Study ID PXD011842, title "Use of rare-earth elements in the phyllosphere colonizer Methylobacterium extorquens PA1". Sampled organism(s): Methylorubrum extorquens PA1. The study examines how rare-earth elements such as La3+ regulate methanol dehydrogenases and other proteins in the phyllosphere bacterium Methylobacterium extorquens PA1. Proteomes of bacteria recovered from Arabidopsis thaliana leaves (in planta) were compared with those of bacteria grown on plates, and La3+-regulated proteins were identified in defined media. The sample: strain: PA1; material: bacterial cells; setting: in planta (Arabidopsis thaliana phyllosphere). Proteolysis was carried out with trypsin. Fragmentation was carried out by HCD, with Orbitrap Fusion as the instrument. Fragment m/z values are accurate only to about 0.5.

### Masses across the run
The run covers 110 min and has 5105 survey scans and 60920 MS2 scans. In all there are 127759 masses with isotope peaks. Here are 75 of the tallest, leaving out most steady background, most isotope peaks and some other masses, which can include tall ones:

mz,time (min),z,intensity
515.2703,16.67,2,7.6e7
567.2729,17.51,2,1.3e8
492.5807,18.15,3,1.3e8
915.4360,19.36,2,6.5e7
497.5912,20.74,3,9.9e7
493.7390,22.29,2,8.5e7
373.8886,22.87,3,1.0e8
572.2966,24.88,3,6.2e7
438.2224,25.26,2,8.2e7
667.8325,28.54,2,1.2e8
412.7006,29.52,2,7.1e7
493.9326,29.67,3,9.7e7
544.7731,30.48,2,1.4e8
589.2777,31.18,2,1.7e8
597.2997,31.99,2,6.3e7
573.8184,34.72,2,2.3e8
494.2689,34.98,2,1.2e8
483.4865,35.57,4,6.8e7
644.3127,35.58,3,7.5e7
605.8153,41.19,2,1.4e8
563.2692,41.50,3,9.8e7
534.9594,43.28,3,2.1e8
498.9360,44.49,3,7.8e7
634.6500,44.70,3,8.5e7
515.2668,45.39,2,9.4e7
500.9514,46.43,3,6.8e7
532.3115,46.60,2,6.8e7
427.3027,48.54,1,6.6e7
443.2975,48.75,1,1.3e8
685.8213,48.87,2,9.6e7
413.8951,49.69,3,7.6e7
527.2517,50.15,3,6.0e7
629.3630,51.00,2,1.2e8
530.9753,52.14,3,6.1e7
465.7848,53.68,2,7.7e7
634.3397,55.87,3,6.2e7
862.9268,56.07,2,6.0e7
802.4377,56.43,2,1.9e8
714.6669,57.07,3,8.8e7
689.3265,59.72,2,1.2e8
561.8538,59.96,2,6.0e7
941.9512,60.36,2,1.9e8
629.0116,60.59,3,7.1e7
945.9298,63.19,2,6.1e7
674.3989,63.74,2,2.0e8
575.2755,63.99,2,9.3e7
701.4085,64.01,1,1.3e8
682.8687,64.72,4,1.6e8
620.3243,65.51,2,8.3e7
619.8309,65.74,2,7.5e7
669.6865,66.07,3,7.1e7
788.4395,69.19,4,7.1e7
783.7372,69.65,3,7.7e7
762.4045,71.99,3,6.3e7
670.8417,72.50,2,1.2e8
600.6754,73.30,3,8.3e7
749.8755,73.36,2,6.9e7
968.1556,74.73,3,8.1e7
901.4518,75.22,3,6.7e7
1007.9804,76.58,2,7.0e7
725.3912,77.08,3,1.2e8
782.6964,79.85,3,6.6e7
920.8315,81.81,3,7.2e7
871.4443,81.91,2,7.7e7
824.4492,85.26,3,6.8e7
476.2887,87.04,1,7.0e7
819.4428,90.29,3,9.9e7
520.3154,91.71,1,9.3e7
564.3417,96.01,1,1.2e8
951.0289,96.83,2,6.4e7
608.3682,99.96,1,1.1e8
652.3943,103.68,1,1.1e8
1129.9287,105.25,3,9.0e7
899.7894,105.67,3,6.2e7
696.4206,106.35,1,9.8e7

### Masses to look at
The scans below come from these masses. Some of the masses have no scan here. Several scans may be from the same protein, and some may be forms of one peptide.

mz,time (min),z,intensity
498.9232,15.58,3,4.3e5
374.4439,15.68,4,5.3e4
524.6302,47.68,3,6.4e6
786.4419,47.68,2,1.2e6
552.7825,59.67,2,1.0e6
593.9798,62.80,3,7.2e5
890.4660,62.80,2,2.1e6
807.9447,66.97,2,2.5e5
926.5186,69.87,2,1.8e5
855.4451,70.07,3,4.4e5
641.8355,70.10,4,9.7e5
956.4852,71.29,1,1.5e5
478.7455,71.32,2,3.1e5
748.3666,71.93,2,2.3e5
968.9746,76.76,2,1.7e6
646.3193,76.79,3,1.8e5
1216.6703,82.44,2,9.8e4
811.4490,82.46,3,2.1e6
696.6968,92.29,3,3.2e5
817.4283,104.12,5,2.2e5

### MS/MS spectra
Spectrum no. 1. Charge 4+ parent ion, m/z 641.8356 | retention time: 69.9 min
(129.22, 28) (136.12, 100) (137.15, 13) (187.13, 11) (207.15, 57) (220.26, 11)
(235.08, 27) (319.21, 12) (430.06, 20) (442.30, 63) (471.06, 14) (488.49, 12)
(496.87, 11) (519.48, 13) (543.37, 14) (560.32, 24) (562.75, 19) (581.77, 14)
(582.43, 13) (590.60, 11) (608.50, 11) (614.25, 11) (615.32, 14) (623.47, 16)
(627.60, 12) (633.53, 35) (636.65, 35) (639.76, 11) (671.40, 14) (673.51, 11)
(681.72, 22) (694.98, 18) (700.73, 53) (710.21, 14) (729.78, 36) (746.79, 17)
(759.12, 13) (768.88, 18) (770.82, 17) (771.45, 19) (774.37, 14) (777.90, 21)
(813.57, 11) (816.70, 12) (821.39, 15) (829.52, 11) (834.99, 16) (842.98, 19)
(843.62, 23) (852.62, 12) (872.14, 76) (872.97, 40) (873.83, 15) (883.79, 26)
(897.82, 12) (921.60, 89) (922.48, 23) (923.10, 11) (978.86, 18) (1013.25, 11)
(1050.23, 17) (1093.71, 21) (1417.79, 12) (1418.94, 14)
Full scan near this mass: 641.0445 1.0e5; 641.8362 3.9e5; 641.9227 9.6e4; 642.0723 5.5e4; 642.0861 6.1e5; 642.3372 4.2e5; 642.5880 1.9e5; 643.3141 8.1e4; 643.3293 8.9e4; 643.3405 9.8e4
Top candidate: YAGSSGSIVGMHTFGASAPIKDLLGK
Certainty: 99%
Lower-ranked matches: none in contention
Interpreted peaks: 136.12 is imm. Y | 187.13 is y2-NH3 | 207.15 is a2 | 235.08 is b2 | 430.06 is y4 | 442.30 is y8++ | 562.75 is y16+++ | 581.77 is y17+++ | 673.51 is y6 | 681.72 is y20+++ | 700.73 is y21+++ | 729.78 is y22+++ | 777.90 is y15++ | 843.62 is y16++ | 872.14 is y17++ | 921.60 is y18++ | 1050.23 is y21++ | 1093.71 is y22++ | 1417.79 is y14

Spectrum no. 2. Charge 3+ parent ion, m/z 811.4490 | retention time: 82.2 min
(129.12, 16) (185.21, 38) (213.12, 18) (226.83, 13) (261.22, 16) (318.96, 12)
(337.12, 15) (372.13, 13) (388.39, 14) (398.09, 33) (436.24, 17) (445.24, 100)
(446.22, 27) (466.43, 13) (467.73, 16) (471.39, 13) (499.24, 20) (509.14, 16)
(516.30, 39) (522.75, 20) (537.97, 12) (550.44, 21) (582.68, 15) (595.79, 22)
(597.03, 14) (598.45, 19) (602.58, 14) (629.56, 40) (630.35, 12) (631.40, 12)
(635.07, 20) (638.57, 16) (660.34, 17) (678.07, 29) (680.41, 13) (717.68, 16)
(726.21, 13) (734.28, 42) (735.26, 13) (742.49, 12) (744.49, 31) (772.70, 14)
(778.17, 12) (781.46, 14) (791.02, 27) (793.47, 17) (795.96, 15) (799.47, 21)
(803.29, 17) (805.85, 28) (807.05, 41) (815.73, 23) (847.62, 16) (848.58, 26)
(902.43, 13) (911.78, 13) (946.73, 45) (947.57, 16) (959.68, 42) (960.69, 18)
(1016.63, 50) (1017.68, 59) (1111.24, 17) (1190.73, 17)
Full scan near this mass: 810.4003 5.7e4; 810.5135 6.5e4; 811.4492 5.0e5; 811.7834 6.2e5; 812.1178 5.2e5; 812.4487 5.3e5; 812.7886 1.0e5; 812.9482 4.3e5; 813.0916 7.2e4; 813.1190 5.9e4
Top candidate: VLNAIAQHVPFLLGGSADLAPSNK
Certainty: 99%
Lower-ranked matches: none in contention
Interpreted peaks: 185.21 is a2 | 213.12 is b2 | 261.22 is y2 | 445.24 is y4 | 446.22 is y4 13C | 509.14 is y11++ | 516.30 is y5 | 522.75 is b10++ | 629.56 is y6 | 744.49 is y7 | 793.47 is y16++ | 805.85 is p-H2O+++ | 815.73 is y8 | 847.62 is b8 | 902.43 is y9 | 946.73 is b9 | 947.57 is b9 13C | 959.68 is y10 | 960.69 is y10 13C | 1016.63 is y11 | 1190.73 is b11

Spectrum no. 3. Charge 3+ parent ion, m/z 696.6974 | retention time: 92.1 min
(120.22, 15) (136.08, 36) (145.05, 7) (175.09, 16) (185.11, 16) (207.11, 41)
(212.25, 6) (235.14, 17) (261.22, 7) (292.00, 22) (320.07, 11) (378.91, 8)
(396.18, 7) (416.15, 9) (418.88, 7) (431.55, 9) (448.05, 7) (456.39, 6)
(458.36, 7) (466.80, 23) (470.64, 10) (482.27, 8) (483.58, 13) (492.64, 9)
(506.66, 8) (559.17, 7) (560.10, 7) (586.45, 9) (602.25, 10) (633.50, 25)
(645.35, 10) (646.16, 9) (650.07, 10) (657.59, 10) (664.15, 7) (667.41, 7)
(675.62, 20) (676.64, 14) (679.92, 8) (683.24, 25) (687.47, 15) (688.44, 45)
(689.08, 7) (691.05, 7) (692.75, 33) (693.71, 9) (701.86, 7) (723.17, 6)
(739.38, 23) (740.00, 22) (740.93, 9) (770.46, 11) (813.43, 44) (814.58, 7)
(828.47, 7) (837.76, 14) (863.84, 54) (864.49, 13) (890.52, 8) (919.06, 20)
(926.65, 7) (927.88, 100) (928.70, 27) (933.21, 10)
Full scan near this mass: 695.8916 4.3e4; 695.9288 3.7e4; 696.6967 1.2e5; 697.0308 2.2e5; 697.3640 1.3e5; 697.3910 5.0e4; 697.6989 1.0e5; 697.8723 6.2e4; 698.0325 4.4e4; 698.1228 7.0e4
Top candidate: AYGATFLVFADYMRPPIR
Certainty: 99%
Lower-ranked matches: none in contention
Interpreted peaks: 120.22 is imm. F | 136.08 is imm. Y | 175.09 is y1 | 207.11 is a2 | 235.14 is b2 | 292.00 is b3 | 466.80 is y7++ | 482.27 is y4 | 633.50 is y10++ | 683.24 is y11++ | 739.38 is y12++ | 813.43 is y13++ | 863.84 is y14++ | 927.88 is y16++

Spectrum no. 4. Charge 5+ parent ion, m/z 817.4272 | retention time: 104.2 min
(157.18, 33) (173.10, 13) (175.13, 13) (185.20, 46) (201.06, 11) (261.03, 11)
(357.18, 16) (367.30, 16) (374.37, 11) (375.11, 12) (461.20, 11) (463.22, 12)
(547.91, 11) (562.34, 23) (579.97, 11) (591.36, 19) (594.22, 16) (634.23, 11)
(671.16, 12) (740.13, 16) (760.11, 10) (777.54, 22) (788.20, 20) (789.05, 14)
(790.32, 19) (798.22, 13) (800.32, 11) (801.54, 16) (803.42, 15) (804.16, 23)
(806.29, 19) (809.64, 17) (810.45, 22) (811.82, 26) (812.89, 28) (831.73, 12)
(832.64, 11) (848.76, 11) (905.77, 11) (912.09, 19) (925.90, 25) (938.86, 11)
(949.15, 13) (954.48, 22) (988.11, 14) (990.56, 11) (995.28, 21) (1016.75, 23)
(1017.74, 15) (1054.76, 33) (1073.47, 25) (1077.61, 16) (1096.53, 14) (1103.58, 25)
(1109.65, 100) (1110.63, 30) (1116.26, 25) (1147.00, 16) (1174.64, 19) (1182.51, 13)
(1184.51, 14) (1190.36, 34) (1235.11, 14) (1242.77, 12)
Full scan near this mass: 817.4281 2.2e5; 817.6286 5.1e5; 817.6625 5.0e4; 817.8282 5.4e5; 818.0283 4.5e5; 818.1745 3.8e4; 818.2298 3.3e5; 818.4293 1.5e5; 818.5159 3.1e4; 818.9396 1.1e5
Top candidate: LASLMELPVFHIFTHDSIGVGEDGPTHQPVEQILSLR
Certainty: 99%
Lower-ranked matches: none in contention
Interpreted peaks: 157.18 is a2 or y1-H2O | 175.13 is y1 | 185.20 is b2 | 367.30 is b4-H2O | 375.11 is y3 | 788.20 is y14++ | 954.48 is b9 | 988.11 is y18++ | 1016.75 is y19++ | 1054.76 is y9 | 1109.65 is y30+++ | 1190.36 is y32+++ | 1242.77 is y23++

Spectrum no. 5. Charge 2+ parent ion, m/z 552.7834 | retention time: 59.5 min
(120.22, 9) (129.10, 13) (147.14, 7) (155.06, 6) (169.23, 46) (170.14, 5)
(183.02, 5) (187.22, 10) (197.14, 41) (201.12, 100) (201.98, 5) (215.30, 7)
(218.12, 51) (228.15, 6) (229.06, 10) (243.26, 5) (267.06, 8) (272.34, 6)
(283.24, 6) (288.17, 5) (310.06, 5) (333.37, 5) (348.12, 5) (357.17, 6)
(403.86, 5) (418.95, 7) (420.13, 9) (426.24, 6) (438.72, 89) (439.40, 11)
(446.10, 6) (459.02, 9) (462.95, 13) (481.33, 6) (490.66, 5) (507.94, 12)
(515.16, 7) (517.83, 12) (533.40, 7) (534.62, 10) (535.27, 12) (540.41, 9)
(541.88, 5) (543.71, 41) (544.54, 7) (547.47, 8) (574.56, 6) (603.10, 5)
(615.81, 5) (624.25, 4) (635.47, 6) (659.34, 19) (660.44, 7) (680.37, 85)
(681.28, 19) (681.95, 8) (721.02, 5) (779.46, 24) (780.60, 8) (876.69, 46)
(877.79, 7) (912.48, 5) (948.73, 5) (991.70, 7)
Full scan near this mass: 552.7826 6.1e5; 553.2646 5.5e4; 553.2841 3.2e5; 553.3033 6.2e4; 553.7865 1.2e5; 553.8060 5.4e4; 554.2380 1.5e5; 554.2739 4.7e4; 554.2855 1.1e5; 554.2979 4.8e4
Top candidate: DIPVFEADAK
Certainty: 99%
Lower-ranked matches: none in contention
Interpreted peaks: 120.22 is imm. F | 129.10 is y1-H2O | 147.14 is y1 | 201.12 is a2 | 218.12 is y2 | 229.06 is b2 | 333.37 is y3 | 438.72 is y8++ | 533.40 is y5 | 543.71 is p-H2O++ | 680.37 is y6 | 681.28 is y6 13C | 779.46 is y7 | 780.60 is y7 13C | 876.69 is y8 | 877.79 is y8 13C

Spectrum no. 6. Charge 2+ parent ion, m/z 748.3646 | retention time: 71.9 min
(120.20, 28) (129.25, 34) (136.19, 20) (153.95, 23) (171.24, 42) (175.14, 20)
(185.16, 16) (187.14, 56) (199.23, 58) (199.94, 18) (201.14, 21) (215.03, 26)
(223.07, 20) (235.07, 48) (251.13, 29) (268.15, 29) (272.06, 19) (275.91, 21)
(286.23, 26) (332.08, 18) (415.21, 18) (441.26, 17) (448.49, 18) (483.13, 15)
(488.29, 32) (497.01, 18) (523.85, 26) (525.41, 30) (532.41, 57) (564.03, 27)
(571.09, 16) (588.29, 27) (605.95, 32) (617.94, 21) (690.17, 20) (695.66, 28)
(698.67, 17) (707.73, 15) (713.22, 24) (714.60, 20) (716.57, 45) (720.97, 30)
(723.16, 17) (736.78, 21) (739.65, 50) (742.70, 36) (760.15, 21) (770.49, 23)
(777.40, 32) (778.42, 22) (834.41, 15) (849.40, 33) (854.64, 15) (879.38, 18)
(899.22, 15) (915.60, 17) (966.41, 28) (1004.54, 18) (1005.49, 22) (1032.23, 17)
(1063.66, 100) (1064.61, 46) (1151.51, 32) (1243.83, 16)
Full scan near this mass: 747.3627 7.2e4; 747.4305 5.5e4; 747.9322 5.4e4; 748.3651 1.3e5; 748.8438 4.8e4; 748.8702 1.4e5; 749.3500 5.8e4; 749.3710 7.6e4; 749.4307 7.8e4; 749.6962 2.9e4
Top candidate: VVSM[Oxidation]PSWELFER
Certainty: 99%
Lower-ranked matches: none in contention
Interpreted peaks: 120.20 is imm. F | 171.24 is a2 | 175.14 is y1 | 199.23 is b2 | 268.15 is b3-H2O | 286.23 is b3 | 415.21 is b4-H2O | 532.41 is y8++ | 605.95 is y9++ | 739.65 is p-H2O++ | 879.38 is y6 | 966.41 is y7 | 1063.66 is y8 | 1064.61 is y8 13C

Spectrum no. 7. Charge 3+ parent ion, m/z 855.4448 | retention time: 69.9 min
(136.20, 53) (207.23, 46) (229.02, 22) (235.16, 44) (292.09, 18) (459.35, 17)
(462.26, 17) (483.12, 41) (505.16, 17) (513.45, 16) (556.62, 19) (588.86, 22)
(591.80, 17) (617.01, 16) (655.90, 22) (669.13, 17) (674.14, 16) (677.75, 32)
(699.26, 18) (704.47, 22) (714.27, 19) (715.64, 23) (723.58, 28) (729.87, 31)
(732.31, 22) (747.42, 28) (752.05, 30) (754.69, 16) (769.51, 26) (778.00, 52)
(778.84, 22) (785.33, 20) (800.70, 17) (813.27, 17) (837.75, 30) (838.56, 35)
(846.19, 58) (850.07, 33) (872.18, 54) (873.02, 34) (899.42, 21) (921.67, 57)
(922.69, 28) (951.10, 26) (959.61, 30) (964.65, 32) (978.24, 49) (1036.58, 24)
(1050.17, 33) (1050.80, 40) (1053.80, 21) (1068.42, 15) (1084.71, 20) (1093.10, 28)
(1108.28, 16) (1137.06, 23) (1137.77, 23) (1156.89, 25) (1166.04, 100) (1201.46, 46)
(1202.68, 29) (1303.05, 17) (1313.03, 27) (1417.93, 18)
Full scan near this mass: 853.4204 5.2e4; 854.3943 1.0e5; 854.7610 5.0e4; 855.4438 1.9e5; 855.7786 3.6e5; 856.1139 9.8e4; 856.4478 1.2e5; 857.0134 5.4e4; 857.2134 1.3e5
Same neutral mass as scan 1, in a different charge state and at about the same time. Shared peaks include that scan's b2, y14, y15++, y17++, y18++ and y21++.
Top candidate: YAGSSGSIVGMHTFGASAPIKDLLGK
Certainty: 90%
Lower-ranked matches: none in contention
Interpreted peaks: 136.20 is imm. Y | 207.23 is a2 | 235.16 is b2 | 292.09 is b3 | 505.16 is b6-H2O | 674.14 is b21+++ | 723.58 is b8 or y22-H2O+++ | 778.00 is y15++ | 872.18 is y17++ | 921.67 is y18++ | 978.24 is y19++ | 1050.17 is y21++ | 1068.42 is b22++ | 1084.71 is y22-H2O++ | 1137.06 is y23++ | 1166.04 is y24++ | 1201.46 is y25++ | 1417.93 is y14

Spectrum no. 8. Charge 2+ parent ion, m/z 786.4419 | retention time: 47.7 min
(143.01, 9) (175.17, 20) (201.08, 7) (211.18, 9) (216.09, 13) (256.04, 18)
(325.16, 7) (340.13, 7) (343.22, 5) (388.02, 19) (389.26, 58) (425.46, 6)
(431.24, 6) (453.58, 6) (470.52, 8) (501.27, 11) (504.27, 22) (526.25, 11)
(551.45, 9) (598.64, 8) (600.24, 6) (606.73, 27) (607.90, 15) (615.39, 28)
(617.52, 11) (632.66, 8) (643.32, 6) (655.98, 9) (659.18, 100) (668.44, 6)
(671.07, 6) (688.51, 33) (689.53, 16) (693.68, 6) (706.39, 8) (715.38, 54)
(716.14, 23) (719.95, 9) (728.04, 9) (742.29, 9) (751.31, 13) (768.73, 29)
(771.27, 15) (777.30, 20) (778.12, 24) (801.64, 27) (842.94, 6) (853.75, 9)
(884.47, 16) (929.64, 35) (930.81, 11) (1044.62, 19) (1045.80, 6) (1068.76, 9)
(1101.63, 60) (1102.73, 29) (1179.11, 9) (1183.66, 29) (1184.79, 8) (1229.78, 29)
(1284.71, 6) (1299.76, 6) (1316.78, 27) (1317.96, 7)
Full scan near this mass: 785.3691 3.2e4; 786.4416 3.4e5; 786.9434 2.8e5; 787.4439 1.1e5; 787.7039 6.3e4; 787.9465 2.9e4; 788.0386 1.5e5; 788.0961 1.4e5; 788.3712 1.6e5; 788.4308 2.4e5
Top candidate: AALSQGDKLAIDTIR
Certainty: 99%
Lower-ranked matches: none in contention
Interpreted peaks: 143.01 is b2 | 175.17 is y1 | 256.04 is b3 | 325.16 is b4-H2O | 343.22 is b4 | 389.26 is y3 | 504.27 is y4 | 551.45 is y10++ | 600.24 is y5-NH3 | 615.39 is y11++ or a7 | 617.52 is y5 | 643.32 is b7 | 659.18 is y12++ | 688.51 is y6 | 689.53 is y6 13C | 706.39 is y13-H2O++ | 715.38 is y13++ | 777.30 is p-H2O++ | 801.64 is y7 | 884.47 is b9 | 929.64 is y8 | 930.81 is y8 13C | 1044.62 is y9 | 1045.80 is y9 13C | 1068.76 is b11 | 1101.63 is y10 | 1102.73 is y10 13C | 1183.66 is b12 | 1184.79 is b12 13C | 1229.78 is y11 | 1284.71 is b13 | 1299.76 is y12-NH3 | 1316.78 is y12 | 1317.96 is y12 13C

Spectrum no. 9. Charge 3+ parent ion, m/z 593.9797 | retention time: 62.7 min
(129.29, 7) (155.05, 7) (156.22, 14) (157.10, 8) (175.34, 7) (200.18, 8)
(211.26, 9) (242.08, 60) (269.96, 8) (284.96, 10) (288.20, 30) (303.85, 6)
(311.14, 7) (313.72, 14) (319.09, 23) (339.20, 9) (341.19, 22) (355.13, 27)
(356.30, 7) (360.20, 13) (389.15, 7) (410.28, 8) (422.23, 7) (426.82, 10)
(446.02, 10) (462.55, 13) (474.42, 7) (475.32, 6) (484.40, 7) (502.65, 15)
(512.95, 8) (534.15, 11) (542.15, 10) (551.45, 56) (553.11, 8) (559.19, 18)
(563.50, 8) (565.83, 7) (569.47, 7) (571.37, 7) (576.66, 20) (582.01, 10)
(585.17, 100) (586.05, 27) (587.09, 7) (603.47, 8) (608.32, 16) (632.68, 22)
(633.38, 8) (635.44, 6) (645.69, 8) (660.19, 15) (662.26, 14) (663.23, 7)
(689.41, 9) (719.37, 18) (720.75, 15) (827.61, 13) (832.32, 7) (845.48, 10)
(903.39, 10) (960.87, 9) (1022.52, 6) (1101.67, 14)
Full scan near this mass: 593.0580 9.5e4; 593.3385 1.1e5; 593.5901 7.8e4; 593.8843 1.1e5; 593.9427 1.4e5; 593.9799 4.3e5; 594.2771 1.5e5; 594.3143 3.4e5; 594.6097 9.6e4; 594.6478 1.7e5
Top candidate: IQVPIGAPGDQTEADLR
Certainty: 99%
Lower-ranked matches: none in contention
Interpreted peaks: 242.08 is b2 | 288.20 is y2 | 341.19 is b3 | 410.28 is a4 | 502.65 is y9++ | 551.45 is y10++ | 608.32 is b6 | 689.41 is b14++ | 720.75 is y14++ | 832.32 is y7

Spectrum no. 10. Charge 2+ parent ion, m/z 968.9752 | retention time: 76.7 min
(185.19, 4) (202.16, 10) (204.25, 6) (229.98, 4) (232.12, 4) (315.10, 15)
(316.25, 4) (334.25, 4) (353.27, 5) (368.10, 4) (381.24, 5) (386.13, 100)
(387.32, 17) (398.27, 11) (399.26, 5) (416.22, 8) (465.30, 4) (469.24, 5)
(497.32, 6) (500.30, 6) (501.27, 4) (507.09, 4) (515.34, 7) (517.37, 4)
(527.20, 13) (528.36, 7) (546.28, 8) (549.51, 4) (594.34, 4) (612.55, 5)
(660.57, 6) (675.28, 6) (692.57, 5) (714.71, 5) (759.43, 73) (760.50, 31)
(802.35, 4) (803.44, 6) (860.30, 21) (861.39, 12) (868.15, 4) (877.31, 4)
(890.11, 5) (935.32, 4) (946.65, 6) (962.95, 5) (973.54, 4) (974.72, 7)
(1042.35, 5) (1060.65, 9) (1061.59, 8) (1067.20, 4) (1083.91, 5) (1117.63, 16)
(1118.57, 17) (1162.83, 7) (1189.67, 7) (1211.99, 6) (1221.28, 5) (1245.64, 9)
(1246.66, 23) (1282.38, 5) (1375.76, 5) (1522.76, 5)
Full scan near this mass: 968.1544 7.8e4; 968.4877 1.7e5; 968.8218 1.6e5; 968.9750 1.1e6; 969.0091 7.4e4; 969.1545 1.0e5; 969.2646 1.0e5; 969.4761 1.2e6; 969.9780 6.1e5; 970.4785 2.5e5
Top candidate: SNLTFEGAGSLTPFEPGGR
Certainty: 99%
Lower-ranked matches: none in contention
Interpreted peaks: 185.19 is b2-NH3 | 202.16 is b2 | 232.12 is y2 | 315.10 is b3 | 386.13 is y4 | 387.32 is y4 13C | 398.27 is b4-H2O | 416.22 is b4 | 497.32 is y5-H2O | 515.34 is y5 | 546.28 is b5-NH3 | 675.28 is b6-NH3 | 759.43 is y7 | 760.50 is y7 13C | 802.35 is b8-H2O | 803.44 is b8-NH3 | 860.30 is y8 or b9-NH3 | 877.31 is b9 | 973.54 is y9 | 1060.65 is y10 | 1117.63 is y11 | 1245.64 is y13

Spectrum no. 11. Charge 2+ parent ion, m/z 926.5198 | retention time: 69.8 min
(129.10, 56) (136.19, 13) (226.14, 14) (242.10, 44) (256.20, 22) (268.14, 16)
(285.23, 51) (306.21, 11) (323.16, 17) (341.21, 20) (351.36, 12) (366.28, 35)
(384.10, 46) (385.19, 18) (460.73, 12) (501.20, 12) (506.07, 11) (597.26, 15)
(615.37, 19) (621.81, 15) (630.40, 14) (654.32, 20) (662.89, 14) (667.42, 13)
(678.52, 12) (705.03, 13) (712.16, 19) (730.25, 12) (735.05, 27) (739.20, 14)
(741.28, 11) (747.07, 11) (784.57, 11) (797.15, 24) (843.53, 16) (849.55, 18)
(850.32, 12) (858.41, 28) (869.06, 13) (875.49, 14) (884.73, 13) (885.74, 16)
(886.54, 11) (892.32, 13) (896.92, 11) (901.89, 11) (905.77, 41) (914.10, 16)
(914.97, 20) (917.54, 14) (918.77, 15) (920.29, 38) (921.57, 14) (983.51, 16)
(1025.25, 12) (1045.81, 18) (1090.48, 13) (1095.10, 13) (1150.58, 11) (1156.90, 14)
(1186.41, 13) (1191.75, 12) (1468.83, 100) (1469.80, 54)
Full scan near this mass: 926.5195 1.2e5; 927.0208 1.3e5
Top candidate: unidentified

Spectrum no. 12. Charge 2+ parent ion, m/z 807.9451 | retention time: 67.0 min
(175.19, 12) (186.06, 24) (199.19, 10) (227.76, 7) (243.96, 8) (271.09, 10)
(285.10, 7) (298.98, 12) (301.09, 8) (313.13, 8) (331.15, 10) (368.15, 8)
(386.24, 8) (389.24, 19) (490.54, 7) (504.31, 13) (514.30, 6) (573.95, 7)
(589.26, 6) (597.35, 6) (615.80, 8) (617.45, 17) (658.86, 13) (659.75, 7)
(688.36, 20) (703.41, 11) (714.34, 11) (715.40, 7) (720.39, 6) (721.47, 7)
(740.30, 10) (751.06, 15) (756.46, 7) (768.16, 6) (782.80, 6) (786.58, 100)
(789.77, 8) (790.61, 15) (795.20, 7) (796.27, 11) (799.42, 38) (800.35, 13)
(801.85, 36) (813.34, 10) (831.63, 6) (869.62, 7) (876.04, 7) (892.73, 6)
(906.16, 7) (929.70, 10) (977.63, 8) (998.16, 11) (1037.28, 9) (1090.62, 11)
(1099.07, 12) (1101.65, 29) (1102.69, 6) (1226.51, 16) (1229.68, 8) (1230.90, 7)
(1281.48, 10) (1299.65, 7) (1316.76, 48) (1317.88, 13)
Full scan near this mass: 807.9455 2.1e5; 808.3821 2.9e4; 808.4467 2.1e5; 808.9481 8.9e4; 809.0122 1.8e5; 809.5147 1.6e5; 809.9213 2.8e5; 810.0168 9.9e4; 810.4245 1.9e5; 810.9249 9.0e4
Relative to scan 8, the neutral mass is about 43.01 Da heavier. Recurring here: that scan's y5, y6, y7, y8, y10, y11, y12 and y12++. Moved by the same mass: scan 8's b2 to 186.06, b3 to 298.98, b4 to 386.24, b12 to 1226.51.
Top candidate: [Carbamyl]-AALSQGDKLAIDTIR
Certainty: 90%
Lower-ranked matches: none in contention
Interpreted peaks: 175.19 is y1 | 186.06 is b2 | 271.09 is a3 or y2-NH3 | 298.98 is b3 | 368.15 is b4-H2O | 386.24 is b4 | 389.24 is y3 | 504.31 is y4 | 514.30 is b5 | 617.45 is y5 | 658.86 is y12++ | 688.36 is y6 | 751.06 is y14++ | 796.27 is b8-H2O | 799.42 is p-H2O++ | 801.85 is y7 | 929.70 is y8 | 1101.65 is y10 | 1102.69 is y10 13C | 1226.51 is b12 | 1229.68 is y11 | 1316.76 is y12 | 1317.88 is y12 13C

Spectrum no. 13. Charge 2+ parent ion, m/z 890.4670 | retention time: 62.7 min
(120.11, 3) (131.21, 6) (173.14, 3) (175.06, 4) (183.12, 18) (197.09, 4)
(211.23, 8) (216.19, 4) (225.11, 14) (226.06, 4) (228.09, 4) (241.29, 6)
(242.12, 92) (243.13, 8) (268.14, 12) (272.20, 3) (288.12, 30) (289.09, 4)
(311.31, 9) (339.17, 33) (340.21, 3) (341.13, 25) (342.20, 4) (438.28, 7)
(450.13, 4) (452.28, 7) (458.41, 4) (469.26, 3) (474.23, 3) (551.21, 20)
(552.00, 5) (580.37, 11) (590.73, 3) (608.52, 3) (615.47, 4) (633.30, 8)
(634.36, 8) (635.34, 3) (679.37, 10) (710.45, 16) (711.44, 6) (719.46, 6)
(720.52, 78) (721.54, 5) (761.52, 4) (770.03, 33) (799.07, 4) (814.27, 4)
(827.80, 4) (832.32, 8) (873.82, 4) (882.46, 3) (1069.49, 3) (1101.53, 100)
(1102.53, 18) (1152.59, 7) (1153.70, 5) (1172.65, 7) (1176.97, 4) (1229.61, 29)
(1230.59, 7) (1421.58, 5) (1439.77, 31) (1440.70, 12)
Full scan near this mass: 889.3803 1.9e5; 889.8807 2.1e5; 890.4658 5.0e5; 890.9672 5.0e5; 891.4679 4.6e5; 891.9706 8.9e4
Same neutral mass as scan 9, in a different charge state and at about the same time. The peaks in common include that scan's b2, b3, b6, y2, y7 and y14++.
Top candidate: IQVPIGAPGDQTEADLR
Certainty: 99%
Lower-ranked matches: none in contention
Interpreted peaks: 175.06 is y1 | 225.11 is b2-NH3 | 242.12 is b2 | 288.12 is y2 | 341.13 is b3 | 438.28 is b4 | 474.23 is y4 | 551.21 is b5 or y10++ | 580.37 is a6 | 608.52 is b6 | 615.47 is y12++ | 679.37 is b7 | 720.52 is y14++ | 770.03 is y15++ | 814.27 is y7-H2O | 832.32 is y7 | 1101.53 is y10 | 1102.53 is y10 13C | 1172.65 is y11 | 1229.61 is y12 | 1230.59 is y12 13C | 1421.58 is y14-H2O | 1439.77 is y14 | 1440.70 is y14 13C

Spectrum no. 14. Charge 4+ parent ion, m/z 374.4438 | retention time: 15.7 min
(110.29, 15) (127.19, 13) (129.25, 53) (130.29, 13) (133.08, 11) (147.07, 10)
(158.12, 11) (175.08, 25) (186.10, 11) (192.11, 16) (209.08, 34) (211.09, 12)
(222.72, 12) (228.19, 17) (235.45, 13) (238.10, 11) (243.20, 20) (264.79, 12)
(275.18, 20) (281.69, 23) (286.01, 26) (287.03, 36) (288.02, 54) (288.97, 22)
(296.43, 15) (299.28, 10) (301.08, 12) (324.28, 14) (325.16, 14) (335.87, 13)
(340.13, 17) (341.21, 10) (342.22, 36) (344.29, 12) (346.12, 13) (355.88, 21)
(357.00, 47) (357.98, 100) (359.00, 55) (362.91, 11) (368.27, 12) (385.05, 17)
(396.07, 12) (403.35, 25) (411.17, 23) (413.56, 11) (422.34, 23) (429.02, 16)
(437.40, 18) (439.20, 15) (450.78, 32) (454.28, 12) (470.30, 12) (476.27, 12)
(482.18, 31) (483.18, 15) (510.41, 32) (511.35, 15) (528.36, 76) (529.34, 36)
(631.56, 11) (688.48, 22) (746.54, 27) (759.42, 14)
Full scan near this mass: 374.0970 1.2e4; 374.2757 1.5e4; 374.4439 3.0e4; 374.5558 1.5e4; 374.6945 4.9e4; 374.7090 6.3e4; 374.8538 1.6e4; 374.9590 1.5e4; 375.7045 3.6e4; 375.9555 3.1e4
Top candidate: AHSDALGPDEVKGAK
Certainty: 99%
Lower-ranked matches: none in contention
Interpreted peaks: 147.07 is y1 | 209.08 is b2 | 275.18 is y3 | 403.35 is y4 | 411.17 is b4 | 422.34 is y8++ | 450.78 is y9++ | 482.18 is b5

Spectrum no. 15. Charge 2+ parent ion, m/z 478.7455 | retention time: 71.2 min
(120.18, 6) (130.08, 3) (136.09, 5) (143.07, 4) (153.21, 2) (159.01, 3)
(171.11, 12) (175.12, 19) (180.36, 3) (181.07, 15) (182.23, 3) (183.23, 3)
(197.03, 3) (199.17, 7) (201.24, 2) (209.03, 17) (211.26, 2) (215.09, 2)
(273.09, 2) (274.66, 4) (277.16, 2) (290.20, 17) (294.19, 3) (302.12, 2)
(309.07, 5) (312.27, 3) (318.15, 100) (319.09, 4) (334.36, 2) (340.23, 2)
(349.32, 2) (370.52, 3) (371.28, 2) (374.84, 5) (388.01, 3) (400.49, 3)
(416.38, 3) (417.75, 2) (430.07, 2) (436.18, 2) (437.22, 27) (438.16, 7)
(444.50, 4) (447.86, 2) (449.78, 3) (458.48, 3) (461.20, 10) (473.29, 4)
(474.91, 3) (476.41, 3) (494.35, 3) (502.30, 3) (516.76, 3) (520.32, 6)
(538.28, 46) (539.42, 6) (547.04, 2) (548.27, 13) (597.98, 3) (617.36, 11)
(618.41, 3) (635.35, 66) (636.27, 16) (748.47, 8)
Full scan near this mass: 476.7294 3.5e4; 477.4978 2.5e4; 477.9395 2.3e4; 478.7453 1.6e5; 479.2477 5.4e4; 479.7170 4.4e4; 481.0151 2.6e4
Top candidate: [Gln->pyro-Glu]-QPLPTFDR
Certainty: 99%
Lower-ranked matches: none in contention
Interpreted peaks: 120.18 is imm. F | 175.12 is y1 | 181.07 is a2 | 209.03 is b2 | 290.20 is y2 | 294.19 is a3 | 318.15 is y5++ | 437.22 is y3 | 438.16 is y3 13C | 502.30 is b5-H2O | 538.28 is y4 | 539.42 is y4 13C | 617.36 is y5-H2O | 635.35 is y5 | 636.27 is y5 13C | 748.47 is y6

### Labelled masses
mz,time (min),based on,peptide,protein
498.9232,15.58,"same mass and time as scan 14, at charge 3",AHSDALGPDEVKGAK,Transketolase (B7KTA9)
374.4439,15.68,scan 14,AHSDALGPDEVKGAK,Transketolase (B7KTA9)
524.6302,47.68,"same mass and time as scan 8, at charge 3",AALSQGDKLAIDTIR,Transketolase (B7KTA9)
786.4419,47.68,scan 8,AALSQGDKLAIDTIR,Transketolase (B7KTA9)
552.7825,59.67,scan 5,DIPVFEADAK,Transketolase (B7KTA9)
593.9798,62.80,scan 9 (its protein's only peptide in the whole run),IQVPIGAPGDQTEADLR,Uncharacterized protein (A0A1S1P0K7) (rests on one peptide)
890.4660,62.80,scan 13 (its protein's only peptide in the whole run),IQVPIGAPGDQTEADLR,Uncharacterized protein (A0A1S1P0K7) (rests on one peptide)
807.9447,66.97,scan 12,[Carbamyl]-AALSQGDKLAIDTIR,Transketolase (B7KTA9)
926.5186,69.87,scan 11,unknown,-
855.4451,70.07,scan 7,YAGSSGSIVGMHTFGASAPIKDLLGK,Transketolase (B7KTA9)
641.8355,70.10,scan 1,YAGSSGSIVGMHTFGASAPIKDLLGK,Transketolase (B7KTA9)
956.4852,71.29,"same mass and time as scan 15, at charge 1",[Gln->pyro-Glu]-QPLPTFDR,Transketolase (B7KTA9)
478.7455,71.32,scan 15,[Gln->pyro-Glu]-QPLPTFDR,Transketolase (B7KTA9)
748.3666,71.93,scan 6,VVSM[Oxidation]PSWELFER,Transketolase (B7KTA9)
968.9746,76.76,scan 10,SNLTFEGAGSLTPFEPGGR,Transketolase (B7KTA9)
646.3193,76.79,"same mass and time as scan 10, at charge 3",SNLTFEGAGSLTPFEPGGR,Transketolase (B7KTA9)
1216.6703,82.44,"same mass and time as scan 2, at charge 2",VLNAIAQHVPFLLGGSADLAPSNK,Transketolase (B7KTA9)
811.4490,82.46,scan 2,VLNAIAQHVPFLLGGSADLAPSNK,Transketolase (B7KTA9)
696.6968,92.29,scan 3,AYGATFLVFADYMRPPIR,Transketolase (B7KTA9)
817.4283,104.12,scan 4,LASLMELPVFHIFTHDSIGVGEDGPTHQPVEQILSLR,Transketolase (B7KTA9)

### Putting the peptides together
- Scans 1, 2, 3, 4, 5, 6, 7, 8, 10, 12, 14 and 15: 10 peptides of Transketolase (Mchl_4964, B7KTA9, Methylorubrum extorquens). These scans cover residues 10-24, 281-295, 364-373, 384-426, 451-505, 543-550, 603-614 and 645-670 of its 691 residues.